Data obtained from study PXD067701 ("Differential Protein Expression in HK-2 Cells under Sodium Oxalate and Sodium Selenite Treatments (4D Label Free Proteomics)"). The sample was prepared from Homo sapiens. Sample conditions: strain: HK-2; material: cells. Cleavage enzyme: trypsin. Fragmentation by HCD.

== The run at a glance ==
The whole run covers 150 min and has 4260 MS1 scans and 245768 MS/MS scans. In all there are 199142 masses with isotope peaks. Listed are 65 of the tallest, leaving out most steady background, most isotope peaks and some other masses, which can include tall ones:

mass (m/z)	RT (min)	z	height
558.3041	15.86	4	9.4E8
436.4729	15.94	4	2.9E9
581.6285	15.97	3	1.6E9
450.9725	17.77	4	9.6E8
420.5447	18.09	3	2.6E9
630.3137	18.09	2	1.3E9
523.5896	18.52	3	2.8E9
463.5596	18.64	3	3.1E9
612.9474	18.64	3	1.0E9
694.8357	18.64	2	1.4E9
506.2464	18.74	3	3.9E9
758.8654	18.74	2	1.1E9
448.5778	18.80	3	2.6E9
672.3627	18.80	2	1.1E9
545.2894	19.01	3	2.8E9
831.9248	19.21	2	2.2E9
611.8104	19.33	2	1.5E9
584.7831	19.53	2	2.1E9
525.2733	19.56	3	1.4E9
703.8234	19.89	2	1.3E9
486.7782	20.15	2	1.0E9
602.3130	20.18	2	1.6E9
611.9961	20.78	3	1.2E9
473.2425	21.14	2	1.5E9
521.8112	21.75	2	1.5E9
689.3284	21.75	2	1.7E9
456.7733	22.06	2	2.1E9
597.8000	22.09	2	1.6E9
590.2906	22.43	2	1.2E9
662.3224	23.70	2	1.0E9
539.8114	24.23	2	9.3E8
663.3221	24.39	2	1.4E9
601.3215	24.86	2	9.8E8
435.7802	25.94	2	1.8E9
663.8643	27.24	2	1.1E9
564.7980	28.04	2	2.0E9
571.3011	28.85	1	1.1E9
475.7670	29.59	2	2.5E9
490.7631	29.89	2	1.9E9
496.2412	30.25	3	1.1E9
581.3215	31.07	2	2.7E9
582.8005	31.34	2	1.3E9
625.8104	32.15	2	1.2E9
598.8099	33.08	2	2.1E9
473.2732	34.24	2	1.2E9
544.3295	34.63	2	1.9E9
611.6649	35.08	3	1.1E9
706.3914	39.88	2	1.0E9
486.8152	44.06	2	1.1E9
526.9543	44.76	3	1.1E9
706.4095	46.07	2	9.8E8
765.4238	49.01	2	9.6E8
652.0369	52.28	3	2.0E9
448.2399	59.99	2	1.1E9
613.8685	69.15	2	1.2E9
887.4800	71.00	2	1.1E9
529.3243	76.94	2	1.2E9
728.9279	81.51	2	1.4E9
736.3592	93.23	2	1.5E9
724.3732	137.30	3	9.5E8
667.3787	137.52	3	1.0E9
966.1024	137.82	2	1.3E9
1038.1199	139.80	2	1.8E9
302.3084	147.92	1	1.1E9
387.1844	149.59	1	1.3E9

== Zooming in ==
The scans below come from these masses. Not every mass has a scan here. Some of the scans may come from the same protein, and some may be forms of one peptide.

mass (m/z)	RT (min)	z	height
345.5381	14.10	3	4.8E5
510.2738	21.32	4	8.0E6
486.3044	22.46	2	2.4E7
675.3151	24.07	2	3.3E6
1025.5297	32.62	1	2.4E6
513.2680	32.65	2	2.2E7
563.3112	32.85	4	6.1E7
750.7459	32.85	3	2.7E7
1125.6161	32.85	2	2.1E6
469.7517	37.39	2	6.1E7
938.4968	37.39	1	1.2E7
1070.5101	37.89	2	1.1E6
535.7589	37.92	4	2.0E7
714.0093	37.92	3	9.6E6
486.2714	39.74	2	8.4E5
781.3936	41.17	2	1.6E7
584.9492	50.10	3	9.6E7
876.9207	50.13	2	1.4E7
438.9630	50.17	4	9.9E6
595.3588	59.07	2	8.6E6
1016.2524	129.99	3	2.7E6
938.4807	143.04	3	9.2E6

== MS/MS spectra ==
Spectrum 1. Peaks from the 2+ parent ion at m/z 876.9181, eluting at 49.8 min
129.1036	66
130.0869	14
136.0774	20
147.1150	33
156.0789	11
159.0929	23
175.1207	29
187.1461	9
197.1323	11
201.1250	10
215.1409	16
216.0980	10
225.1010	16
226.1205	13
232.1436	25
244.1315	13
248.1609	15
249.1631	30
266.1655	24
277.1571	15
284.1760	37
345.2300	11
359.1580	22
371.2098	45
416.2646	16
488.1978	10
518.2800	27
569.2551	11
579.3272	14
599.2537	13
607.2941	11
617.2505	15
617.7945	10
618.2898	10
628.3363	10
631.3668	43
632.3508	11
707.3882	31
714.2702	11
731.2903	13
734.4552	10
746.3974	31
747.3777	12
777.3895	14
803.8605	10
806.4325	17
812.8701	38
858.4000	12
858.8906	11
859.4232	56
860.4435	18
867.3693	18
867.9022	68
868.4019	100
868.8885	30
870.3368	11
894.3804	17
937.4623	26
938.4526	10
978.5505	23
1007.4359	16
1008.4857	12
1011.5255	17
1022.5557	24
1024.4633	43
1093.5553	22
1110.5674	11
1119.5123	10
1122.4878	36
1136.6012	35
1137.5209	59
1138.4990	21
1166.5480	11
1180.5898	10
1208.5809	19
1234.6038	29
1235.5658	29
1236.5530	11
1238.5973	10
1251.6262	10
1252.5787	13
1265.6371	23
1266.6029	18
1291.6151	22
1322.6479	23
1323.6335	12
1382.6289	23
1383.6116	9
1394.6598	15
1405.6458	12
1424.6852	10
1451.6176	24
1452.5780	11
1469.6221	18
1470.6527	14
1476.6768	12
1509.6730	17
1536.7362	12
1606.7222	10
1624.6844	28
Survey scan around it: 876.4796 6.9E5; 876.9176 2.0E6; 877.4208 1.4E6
Matched peaks: y1 (147.1150), y2 (284.1760), y3 (371.2098), y4 (518.2800), y5 (631.3668), y6 (746.3974), y8 (1022.5557), y9 (1136.6012), y10 (1265.6371), y11 (1394.6598), y12 (1509.6730), y13++ (812.8701), b2 (244.1315), b3 (359.1580), b4 (488.1978), b5 (617.2505), b6 (731.2903), b8 (1007.4359), b9 (1122.4878), b10 (1235.5658), b10++ (618.2898), b11 (1382.6289), b13 (1606.7222), b13++ (803.8605), y1-H2O (129.1036), y1-NH3 (130.0869), y2-H2O (266.1655), b2-H2O (226.1205), b6-NH3 (714.2702), b12-H2O (1451.6176), precursor-H2O++ (867.9022), precursor-NH3++ (868.4019), Imm-Y (136.0774)
Top candidate: KDDEENYLDLFSHK [99%]
Source protein: KH domain-containing, RNA-binding, signal transduction-associated protein 1 (KHDRBS1, Q07666)
Looks chimeric with: LGMENDDTAVQYAIGR [z=2] - y1 (175.1207), y2 (232.1436), y3 (345.2300), y4 (416.2646), y6 (707.3882), y9 (978.5505), y12 (1322.6479)

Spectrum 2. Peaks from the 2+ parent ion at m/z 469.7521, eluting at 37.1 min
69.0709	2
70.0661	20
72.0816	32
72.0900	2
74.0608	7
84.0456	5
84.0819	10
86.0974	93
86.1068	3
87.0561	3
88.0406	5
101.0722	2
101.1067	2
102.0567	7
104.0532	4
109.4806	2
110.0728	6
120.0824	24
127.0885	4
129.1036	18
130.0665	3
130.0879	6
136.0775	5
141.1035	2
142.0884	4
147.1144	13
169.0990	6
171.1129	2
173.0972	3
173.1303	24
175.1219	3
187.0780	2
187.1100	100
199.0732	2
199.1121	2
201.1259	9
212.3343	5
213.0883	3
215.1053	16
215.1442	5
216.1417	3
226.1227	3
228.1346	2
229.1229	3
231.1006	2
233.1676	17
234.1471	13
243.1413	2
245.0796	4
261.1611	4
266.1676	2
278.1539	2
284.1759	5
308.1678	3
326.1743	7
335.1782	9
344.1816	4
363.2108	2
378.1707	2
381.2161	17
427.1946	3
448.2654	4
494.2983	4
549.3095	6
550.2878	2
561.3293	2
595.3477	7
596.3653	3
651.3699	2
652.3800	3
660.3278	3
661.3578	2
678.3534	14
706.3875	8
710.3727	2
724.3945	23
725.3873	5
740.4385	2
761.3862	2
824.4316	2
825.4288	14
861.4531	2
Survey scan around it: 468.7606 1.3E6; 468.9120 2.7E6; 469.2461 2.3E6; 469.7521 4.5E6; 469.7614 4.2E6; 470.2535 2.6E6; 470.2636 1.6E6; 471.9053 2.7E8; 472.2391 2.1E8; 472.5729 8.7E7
Matched peaks: y1 (147.1144), y2 (234.1471), y3 (381.2161), y4 (494.2983), y5 (595.3477), y6 (724.3945), b2 (215.1053), y1-H2O (129.1036), y1-NH3 (130.0879), y3-H2O (363.2108), y6-H2O (706.3875), a1 (88.0406), a2 (187.1100), internal-ET-H2O (213.0883), internal-ET (231.1006), internal-IF-CO (233.1676), internal-IF (261.1611), Imm-V (72.0816), Imm-T (74.0608), Imm-E-H2O (84.0456), Imm-K-NH3 (84.0819), Imm-L/I (86.0974), Imm-K (101.1067), Imm-E (102.0567), Imm-F (120.0824)
Top candidate: DVETIFSK [99%]
Source protein: RNA-binding protein Raly (RALY, Q9UKM9)

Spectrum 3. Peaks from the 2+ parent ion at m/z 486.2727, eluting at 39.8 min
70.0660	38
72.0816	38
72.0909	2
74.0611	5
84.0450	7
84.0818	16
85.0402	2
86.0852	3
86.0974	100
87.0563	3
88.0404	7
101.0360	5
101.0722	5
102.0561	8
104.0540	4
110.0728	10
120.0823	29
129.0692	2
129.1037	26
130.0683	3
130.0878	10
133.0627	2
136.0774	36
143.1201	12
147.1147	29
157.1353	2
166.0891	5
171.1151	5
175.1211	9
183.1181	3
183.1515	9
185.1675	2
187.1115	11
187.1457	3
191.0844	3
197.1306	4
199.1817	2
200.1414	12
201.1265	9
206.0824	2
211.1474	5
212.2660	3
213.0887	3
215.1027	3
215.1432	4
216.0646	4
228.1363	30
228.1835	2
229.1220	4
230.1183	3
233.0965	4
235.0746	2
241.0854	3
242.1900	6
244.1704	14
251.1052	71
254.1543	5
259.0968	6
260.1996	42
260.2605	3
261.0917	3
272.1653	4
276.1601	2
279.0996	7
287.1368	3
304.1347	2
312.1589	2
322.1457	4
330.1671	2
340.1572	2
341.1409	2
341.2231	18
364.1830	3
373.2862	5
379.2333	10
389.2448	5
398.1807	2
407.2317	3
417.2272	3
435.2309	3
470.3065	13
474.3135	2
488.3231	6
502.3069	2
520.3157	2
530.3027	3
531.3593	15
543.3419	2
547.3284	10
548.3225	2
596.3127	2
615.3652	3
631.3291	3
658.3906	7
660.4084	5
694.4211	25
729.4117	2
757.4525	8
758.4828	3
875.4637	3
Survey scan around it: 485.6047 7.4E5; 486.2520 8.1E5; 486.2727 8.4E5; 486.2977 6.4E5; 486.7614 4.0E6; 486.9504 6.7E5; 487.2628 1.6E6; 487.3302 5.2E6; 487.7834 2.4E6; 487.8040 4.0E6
Matched peaks: -
Top candidate: unassigned

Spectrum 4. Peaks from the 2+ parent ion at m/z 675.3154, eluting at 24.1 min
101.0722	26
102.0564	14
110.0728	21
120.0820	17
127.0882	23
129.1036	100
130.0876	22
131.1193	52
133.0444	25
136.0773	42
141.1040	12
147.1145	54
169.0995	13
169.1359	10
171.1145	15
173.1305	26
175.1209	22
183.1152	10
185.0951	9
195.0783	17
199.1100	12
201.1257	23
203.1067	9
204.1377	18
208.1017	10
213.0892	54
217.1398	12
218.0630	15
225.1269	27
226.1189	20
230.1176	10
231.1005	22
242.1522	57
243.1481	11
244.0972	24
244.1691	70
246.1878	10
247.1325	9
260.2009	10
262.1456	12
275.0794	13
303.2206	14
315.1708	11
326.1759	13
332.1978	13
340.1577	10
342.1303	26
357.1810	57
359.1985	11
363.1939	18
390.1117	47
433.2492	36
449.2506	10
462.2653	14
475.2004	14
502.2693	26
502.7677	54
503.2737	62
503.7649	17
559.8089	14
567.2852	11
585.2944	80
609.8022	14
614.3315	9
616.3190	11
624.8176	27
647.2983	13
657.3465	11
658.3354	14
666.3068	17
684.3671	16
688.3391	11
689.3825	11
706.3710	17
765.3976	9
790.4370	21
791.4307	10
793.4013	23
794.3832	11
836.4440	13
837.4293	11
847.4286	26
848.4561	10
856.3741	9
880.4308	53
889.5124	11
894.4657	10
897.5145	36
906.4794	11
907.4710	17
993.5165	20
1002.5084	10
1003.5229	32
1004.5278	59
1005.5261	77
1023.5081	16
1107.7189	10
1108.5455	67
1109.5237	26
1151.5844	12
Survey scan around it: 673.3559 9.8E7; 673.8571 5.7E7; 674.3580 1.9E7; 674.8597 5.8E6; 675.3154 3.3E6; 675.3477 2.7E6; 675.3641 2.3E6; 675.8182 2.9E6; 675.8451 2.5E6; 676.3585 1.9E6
Matched peaks: y1 (147.1145), y2 (244.1691), y3 (359.1985), y5 (585.2944), y6 (684.3671), y7 (847.4286), b2 (218.0630), b3 (275.0794), b4 (390.1117), y1-H2O (129.1036), y1-NH3 (130.0876), y5-H2O (567.2852), a1 (133.0444), precursor-H2O++ (666.3068), Imm-E (102.0564), Imm-Y (136.0773)
Top candidate: C[+57.0215]GGDIYVPEDPK [99%]
Source protein: 4-trimethylaminobutyraldehyde dehydrogenase (ALDH9A1, P49189)

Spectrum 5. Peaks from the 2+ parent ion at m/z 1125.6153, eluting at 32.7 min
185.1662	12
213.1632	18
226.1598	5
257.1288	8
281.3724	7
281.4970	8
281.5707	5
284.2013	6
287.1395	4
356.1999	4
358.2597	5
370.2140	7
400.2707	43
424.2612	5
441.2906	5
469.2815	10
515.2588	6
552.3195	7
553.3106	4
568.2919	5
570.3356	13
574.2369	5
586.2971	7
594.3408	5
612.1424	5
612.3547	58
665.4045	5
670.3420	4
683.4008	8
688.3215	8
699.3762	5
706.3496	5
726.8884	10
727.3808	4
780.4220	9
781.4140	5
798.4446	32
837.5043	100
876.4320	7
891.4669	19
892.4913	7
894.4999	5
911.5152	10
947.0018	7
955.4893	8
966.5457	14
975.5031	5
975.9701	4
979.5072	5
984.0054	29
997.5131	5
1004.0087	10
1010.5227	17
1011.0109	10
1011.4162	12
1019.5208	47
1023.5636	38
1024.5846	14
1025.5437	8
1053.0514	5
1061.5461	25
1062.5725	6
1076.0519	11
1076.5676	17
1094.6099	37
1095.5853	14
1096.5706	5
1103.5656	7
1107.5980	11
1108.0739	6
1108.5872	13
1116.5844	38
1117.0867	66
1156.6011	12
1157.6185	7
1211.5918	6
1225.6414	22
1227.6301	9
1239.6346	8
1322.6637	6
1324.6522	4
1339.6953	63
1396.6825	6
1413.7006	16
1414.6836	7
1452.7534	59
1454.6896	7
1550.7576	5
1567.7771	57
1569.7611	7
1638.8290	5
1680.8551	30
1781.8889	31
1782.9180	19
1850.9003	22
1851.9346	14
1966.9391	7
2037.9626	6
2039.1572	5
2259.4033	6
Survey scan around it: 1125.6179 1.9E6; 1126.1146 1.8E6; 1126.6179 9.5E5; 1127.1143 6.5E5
Matched peaks: y3 (400.2707), y5 (612.3547), y7 (837.5043), y8 (966.5457), y9 (1023.5636), y10 (1094.6099), y11 (1225.6414), y12 (1339.6953), y12++ (670.3420), y13 (1452.7534), y13++ (726.8884), y14 (1567.7771), y15 (1680.8551), y16 (1781.8889), y16++ (891.4669), y17++ (955.4893), y18++ (984.0054), y19++ (1019.5208), y20++ (1076.0519), b2 (213.1632), b3 (284.2013), b5 (469.2815), b6 (570.3356), b7 (683.4008), b8 (798.4446), b9 (911.5152), b10 (1025.5437), b11 (1156.6011), b12 (1227.6301), b14 (1413.7006), b16 (1638.8290), b18 (1850.9003), b19++ (1004.0087), y5-H2O (594.3408), y10-H2O (1076.5676), y12-NH3 (1322.6637), y14-NH3 (1550.7576), y18-NH3++ (975.5031), y19-H2O++ (1010.5227), y19-NH3++ (1011.0109), b6-H2O (552.3195), b7-H2O (665.4045), b8-H2O (780.4220), b8-NH3 (781.4140), b9-NH3 (894.4999), b14-NH3 (1396.6825), a2 (185.1662), precursor-H2O++ (1116.5844), precursor-NH3++ (1117.0867)
Top candidate: VLAGQTLDINMAGEPKPDRPK [99%]
Source protein: RNA-binding protein Raly (RALY, Q9UKM9)

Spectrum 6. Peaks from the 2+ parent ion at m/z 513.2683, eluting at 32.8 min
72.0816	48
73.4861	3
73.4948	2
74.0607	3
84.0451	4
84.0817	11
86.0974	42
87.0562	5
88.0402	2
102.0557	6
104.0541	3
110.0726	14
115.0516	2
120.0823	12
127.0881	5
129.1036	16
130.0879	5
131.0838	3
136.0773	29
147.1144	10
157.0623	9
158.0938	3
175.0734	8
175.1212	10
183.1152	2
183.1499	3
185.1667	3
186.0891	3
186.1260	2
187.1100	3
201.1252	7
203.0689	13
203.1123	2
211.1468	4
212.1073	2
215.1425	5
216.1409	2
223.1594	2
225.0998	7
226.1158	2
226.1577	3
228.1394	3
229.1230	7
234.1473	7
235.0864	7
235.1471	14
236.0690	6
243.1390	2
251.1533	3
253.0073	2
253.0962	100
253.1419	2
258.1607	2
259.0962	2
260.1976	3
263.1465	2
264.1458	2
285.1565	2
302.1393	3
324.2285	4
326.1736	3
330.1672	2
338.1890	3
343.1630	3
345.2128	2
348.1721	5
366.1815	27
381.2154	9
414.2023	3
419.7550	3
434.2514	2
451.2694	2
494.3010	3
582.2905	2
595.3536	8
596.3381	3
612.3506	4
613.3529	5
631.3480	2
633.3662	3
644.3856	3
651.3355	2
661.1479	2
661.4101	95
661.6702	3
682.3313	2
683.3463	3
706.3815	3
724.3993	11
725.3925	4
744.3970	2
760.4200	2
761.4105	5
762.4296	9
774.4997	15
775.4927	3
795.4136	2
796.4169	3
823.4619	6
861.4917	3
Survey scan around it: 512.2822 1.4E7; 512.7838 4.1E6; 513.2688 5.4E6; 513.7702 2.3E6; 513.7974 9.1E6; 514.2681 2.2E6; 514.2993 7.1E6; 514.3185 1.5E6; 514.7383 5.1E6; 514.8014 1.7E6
Against scan 2, this peptide measures about 87.03 Da heavier. The peaks in common include scan 2's y1, y2, y3, y4, y5 and y6. Moved by the same mass: scan 2's b2 to 302.1393 (b3 here).
Matched peaks: y1 (147.1144), y2 (234.1473), y3 (381.2154), y4 (494.3010), y5 (595.3536), y6 (724.3993), y7 (823.4619), b2 (203.0689), b3 (302.1393), y1-H2O (129.1036), y1-NH3 (130.0879), y2-H2O (216.1409), y6-H2O (706.3815), a2 (175.0734), internal-VET (330.1672), Imm-V (72.0816), Imm-T (74.0607), Imm-E-H2O (84.0451), Imm-K-NH3 (84.0817), Imm-L/I (86.0974), Imm-D (88.0402), Imm-E (102.0557), Imm-F (120.0823)
Top candidate: SDVETIFSK [99%]
Source protein: RNA-binding protein Raly (RALY, Q9UKM9)

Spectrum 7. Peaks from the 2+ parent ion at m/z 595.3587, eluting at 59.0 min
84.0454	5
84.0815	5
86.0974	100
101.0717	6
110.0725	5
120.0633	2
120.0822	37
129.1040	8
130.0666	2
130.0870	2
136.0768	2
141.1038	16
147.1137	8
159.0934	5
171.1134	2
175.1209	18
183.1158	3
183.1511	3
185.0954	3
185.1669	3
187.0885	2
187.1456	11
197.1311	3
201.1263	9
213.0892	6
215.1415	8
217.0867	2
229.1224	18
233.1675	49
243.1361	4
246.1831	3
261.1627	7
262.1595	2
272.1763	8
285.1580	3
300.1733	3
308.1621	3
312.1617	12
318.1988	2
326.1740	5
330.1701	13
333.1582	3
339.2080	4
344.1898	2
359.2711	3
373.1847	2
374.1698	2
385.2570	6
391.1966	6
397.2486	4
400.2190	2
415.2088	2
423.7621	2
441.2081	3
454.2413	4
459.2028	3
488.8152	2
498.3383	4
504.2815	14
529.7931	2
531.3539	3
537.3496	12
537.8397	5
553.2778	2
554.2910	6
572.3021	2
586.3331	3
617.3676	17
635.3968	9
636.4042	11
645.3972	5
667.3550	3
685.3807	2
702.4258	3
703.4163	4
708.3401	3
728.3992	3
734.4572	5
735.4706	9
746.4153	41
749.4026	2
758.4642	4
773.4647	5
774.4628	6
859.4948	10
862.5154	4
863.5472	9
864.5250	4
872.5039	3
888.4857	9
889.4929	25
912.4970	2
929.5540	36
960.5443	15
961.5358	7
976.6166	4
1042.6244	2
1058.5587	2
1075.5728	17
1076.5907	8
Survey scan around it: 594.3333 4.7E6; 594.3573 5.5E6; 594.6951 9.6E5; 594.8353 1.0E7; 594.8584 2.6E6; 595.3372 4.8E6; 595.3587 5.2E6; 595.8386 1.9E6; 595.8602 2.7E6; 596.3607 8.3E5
Matched peaks: y1 (147.1137), y2 (246.1831), y3 (359.2711), y5 (531.3539), y6 (645.3972), y7 (758.4642), y8 (872.5039), y9 (929.5540), y10 (1042.6244), b2 (261.1627), y1-H2O (129.1040), y1-NH3 (130.0870), y9-NH3 (912.4970), b3-H2O (300.1733), a2 (233.1675), internal-IGN (285.1580), internal-LNTA (400.2190), Imm-K-NH3 (84.0815), Imm-L/I (86.0974), Imm-F (120.0822)
Top candidate: FIGNLNTALVK [60%]; or FIGNLNTAIVK [35%]
The sequence fits with Ile and with Leu.
Source protein: RNA-binding protein Raly (RALY, Q9UKM9) (or a close relative)

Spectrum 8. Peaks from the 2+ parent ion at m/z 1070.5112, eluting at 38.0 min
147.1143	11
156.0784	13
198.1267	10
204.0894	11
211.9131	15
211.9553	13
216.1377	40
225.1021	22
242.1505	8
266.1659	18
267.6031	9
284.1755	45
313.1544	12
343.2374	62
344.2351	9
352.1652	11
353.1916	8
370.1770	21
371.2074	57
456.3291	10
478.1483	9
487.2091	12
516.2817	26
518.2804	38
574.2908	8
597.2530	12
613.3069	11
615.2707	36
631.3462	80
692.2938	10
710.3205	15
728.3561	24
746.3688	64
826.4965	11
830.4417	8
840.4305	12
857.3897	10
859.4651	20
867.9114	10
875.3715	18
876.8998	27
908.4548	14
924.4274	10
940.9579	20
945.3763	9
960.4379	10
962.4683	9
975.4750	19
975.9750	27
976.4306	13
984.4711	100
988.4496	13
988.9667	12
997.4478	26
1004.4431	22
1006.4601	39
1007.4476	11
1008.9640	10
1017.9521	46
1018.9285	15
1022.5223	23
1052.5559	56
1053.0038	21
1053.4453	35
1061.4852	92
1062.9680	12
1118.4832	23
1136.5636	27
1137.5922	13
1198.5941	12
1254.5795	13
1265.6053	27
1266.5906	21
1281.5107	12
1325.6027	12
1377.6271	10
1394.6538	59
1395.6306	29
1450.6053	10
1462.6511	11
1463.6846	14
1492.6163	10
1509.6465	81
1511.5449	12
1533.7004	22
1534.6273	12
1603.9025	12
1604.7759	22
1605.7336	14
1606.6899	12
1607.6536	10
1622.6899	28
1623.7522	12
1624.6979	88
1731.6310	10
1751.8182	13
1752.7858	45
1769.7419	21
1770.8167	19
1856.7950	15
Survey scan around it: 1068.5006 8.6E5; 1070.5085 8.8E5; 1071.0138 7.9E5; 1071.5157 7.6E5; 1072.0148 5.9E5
Compared with scan 1, this peptide measures about 387.19 Da heavier. Recurring here: that scan's y1, y2, y3, y4 and y11. Moved by the same mass, divided by the ion's charge: scan 1's b4 to 875.3715 (b8 here), b9 to 1509.6465 (b13 here), b13++ to 997.4478 (b17++ here).
Matched peaks: y1 (147.1143), y2 (284.1755), y3 (371.2074), y4 (518.2804), y5 (631.3462), y6 (746.3688), y7 (859.4651), y8 (1022.5223), y9 (1136.5636), y10 (1265.6053), y11 (1394.6538), y13 (1624.6979), y14 (1752.7858), y14++ (876.8998), y15++ (940.9579), y16++ (984.4711), b5 (516.2817), b8 (875.3715), b11 (1281.5107), b13 (1509.6465), b14 (1622.6899), b16 (1856.7950), b17++ (997.4478), y3-H2O (353.1916), y11-NH3 (1377.6271), y13-H2O (1606.6899), y14-H2O++ (867.9114), y16-H2O++ (975.4750), y16-NH3++ (975.9750), b4-H2O (370.1770), b13-NH3 (1492.6163), b17-H2O++ (988.4496), precursor-H2O++ (1061.4852)
Top candidate: GDSKKDDEENYLDLFSHK [99%]
Source protein: KH domain-containing, RNA-binding, signal transduction-associated protein 1 (KHDRBS1, Q07666)

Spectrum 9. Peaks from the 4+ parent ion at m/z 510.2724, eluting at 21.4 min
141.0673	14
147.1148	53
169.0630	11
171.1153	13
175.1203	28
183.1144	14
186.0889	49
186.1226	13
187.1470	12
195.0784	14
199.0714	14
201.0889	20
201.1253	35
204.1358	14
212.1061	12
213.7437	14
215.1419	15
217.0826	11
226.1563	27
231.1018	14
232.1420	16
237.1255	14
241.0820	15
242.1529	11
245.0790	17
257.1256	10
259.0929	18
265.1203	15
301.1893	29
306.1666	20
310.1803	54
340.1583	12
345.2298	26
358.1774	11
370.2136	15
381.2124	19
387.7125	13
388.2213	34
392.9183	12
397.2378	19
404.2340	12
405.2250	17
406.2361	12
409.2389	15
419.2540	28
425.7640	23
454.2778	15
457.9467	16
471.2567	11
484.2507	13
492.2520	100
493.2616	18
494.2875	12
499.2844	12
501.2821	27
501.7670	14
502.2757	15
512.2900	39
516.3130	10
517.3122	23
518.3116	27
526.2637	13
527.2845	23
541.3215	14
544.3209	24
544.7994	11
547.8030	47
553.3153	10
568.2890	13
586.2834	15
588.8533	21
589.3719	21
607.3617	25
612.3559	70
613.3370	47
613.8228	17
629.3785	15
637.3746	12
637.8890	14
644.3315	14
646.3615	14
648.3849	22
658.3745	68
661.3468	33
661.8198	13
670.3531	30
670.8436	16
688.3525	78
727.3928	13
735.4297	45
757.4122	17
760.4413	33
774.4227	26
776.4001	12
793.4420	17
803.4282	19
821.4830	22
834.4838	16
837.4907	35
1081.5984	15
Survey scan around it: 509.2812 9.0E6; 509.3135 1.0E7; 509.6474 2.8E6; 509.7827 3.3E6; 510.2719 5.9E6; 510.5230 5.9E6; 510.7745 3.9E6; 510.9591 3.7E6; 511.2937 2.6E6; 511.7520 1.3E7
Relative to scan 5, this peptide measures about 212.16 Da lighter. The peaks in common include scan 5's y5, y7 and y12++. Shifted by that mass: that scan's b5 to 257.1256 (b3 here), b6 to 358.1774 (b4 here), b7 to 471.2567 (b5 here), b8 to 586.2834 (b6 here).
Matched peaks: y1 (147.1148), y5 (612.3559), y7 (837.4907), y7++ (419.2540), y9++ (512.2900), y10++ (547.8030), y11++ (613.3370), y12++ (670.3531), b3 (257.1256), b4 (358.1774), b5 (471.2567), b6 (586.2834), y2-H2O (226.1563), y12-H2O++ (661.3468), y12-NH3++ (661.8198), b4-H2O (340.1583)
Top candidate: AGQTLDINMAGEPKPDRPK [99%]
Source protein: RNA-binding protein Raly (RALY, Q9UKM9)

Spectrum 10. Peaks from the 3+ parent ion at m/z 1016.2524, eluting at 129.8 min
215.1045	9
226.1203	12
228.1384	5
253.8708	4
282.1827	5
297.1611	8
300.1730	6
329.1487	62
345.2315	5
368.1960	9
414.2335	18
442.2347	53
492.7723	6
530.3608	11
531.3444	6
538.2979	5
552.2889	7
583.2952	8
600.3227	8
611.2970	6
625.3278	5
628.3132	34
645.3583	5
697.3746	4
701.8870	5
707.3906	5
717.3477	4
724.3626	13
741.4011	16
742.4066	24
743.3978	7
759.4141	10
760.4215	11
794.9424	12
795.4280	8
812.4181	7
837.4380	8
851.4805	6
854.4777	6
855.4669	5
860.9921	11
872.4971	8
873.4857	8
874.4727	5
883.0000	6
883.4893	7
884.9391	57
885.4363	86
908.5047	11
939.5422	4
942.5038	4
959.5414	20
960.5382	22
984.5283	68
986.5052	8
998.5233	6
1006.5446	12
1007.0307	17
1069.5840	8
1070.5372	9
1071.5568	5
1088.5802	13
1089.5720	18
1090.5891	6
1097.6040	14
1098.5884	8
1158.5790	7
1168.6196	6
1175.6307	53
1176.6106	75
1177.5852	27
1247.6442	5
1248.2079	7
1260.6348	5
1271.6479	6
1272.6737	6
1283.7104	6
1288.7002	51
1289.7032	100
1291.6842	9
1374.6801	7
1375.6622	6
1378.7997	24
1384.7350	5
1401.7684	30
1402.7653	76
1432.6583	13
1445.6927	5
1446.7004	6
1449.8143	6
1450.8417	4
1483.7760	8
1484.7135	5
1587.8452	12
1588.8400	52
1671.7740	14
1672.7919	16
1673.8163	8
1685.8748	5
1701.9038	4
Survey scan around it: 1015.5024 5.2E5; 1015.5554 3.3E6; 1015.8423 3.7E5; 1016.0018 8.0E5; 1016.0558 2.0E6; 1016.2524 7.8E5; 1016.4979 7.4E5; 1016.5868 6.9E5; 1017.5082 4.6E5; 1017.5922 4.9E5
Matched peaks: y15++ (872.4971), b2 (215.1045), b7 (741.4011), b13 (1402.7653), b13++ (701.8870), b15 (1701.9038), b15++ (851.4805), b16++ (908.5047), b13-H2O (1384.7350), b19-NH3++ (1070.5372), b23-NH3++ (1288.7002)
Top candidate: DVTLSKPSFARTVLWNPEDLIPLPIPK [60%]
Source protein: Zinc finger CCCH domain-containing protein 4 (ZC3H4, Q9UPT8), if the peptide is right

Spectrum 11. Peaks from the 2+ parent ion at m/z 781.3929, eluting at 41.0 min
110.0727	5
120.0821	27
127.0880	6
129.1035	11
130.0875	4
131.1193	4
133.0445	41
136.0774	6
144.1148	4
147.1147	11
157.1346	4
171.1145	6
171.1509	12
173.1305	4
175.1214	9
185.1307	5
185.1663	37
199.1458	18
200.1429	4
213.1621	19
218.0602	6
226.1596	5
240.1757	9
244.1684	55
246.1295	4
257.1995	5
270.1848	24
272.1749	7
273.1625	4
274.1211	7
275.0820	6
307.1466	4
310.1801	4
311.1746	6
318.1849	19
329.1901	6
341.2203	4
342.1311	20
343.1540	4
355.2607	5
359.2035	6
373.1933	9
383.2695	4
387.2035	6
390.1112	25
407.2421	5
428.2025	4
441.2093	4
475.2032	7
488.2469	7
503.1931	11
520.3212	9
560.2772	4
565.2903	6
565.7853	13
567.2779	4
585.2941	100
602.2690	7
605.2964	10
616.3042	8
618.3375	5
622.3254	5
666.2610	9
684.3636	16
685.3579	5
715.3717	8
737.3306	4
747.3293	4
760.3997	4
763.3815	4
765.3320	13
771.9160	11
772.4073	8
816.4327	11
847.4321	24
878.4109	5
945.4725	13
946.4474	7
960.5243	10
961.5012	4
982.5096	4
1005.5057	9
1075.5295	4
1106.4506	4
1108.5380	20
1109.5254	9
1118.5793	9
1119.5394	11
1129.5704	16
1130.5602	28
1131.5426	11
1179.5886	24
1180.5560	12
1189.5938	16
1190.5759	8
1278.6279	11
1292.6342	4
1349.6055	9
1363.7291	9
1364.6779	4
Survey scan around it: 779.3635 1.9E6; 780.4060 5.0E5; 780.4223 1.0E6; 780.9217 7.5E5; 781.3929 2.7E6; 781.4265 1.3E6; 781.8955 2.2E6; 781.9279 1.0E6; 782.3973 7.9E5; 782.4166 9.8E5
Compared with scan 4, the neutral mass is about 212.16 Da heavier. Shared peaks include scan 4's y1, y2, y3, y5, y6 and y7. Moved by the same mass: scan 4's b4 to 602.2690 (b6 here).
Matched peaks: y1 (147.1147), y2 (244.1684), y3 (359.2035), y4 (488.2469), y5 (585.2941), y6 (684.3636), y7 (847.4321), y8 (960.5243), y9 (1075.5295), y11 (1189.5938), y12 (1349.6055), b2 (213.1621), b3 (373.1933), b6 (602.2690), b8 (878.4109), y1-H2O (129.1035), y1-NH3 (130.0875), y2-H2O (226.1596), y5-H2O (567.2779), a2 (185.1663), internal-C[+57.0215]GG (275.0820), internal-PED (342.1311), internal-C[+57.0215]GGD (390.1112), Imm-C(cam) (133.0445), Imm-Y (136.0774)
Top candidate: VLC[+57.0215]GGDIYVPEDPK [99%]
Source protein: 4-trimethylaminobutyraldehyde dehydrogenase (ALDH9A1, P49189)

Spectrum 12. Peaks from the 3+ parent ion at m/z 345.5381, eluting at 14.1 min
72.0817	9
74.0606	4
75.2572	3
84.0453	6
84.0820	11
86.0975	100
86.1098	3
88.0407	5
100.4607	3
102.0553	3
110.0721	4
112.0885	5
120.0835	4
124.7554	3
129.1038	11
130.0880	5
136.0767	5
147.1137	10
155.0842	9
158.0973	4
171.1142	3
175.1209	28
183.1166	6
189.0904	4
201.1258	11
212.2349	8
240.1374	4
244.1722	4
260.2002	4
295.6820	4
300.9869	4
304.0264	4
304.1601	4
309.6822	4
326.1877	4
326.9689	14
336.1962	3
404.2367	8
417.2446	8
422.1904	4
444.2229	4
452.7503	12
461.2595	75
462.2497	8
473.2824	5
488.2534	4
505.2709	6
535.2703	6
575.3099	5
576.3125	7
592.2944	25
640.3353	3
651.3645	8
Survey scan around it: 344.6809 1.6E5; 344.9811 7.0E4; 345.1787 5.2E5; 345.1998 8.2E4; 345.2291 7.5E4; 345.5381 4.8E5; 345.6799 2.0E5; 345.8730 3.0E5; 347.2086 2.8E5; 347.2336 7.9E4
Matched peaks: y1 (175.1209), y2 (304.1601), y3 (417.2446), y5 (651.3645), y5++ (326.1877), y6++ (404.2367), y7++ (461.2595), b5++ (309.6822), y1-NH3 (158.0973), y7-NH3++ (452.7503), internal-NRPH (505.2709), Imm-E-H2O (84.0453), Imm-L/I (86.0975), Imm-E (102.0553), Imm-H (110.0721), Imm-R-NH3 (112.0885)
Top candidate: INRPHLER [99%]
Source protein: 4-trimethylaminobutyraldehyde dehydrogenase (ALDH9A1, P49189)

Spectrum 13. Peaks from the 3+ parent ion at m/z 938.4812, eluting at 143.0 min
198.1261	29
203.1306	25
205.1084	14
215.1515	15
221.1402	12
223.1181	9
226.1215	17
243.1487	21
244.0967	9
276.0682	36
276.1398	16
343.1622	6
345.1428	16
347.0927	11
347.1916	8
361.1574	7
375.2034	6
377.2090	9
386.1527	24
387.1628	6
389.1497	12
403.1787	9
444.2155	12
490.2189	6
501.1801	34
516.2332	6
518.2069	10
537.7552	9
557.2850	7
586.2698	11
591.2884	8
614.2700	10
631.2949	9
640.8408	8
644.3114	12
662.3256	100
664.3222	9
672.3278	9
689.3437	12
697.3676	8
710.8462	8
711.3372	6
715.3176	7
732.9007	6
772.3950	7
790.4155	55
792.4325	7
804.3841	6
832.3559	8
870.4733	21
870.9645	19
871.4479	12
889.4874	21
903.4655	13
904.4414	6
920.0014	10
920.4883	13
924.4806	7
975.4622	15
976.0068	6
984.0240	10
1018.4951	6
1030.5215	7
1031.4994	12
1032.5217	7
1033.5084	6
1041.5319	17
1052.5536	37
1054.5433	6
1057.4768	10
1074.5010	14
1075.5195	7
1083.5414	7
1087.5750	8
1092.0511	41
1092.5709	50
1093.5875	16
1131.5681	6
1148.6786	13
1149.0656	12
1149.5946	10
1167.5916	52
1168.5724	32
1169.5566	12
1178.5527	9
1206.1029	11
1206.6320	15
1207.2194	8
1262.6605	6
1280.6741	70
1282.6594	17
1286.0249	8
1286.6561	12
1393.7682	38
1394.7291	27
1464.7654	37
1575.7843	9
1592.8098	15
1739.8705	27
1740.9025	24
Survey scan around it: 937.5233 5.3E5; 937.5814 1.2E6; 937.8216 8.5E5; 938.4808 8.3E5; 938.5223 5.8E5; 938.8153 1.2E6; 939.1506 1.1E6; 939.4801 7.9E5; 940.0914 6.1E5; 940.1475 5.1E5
Matched peaks: -
Top candidate: not identified

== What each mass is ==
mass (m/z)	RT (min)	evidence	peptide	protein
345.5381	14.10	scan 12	INRPHLER	ALDH9A1
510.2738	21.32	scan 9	AGQTLDINMAGEPKPDRPK	RALY
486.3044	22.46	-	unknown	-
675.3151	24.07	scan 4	C[+57.0215]GGDIYVPEDPK	ALDH9A1
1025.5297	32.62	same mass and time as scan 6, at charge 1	SDVETIFSK	RALY
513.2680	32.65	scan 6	SDVETIFSK	RALY
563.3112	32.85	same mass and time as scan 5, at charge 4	VLAGQTLDINMAGEPKPDRPK	RALY
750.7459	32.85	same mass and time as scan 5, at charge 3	VLAGQTLDINMAGEPKPDRPK	RALY
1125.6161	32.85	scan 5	VLAGQTLDINMAGEPKPDRPK	RALY
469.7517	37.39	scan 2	DVETIFSK	RALY
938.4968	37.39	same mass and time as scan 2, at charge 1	DVETIFSK	RALY
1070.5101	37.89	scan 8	GDSKKDDEENYLDLFSHK	KHDRBS1
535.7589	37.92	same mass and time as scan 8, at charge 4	GDSKKDDEENYLDLFSHK	KHDRBS1
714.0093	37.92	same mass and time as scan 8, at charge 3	GDSKKDDEENYLDLFSHK	KHDRBS1
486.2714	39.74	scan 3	unknown	-
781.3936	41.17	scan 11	VLC[+57.0215]GGDIYVPEDPK	ALDH9A1
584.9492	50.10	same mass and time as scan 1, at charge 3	KDDEENYLDLFSHK	KHDRBS1
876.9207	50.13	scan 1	KDDEENYLDLFSHK	KHDRBS1
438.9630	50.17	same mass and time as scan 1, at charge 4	KDDEENYLDLFSHK	KHDRBS1
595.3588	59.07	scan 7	FIGNLNTALVK (I or L uncertain)	RALY (or a close relative)
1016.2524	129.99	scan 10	DVTLSKPSFARTVLWNPEDLIPLPIPK (uncertain)	ZC3H4, if the peptide is right
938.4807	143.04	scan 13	unknown	-

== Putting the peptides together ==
- Scans 1 and 8: 2 peptides of KH domain-containing, RNA-binding, signal transduction-associated protein 1 (KHDRBS1, Q07666). These scans cover residues 135-152 of its 443 residues.
- Scans 2, 5, 6, 7 and 9: 5 peptides of RNA-binding protein Raly (RALY, Q9UKM9). These scans cover residues 24-34, 36-44 and 79-99 of its 306 residues. 1 of the peptides could also come from a close relative.
- Scans 4, 11 and 12: 3 peptides of 4-trimethylaminobutyraldehyde dehydrogenase (ALDH9A1, P49189). These scans cover residues 331-338 and 353-366 of its 494 residues.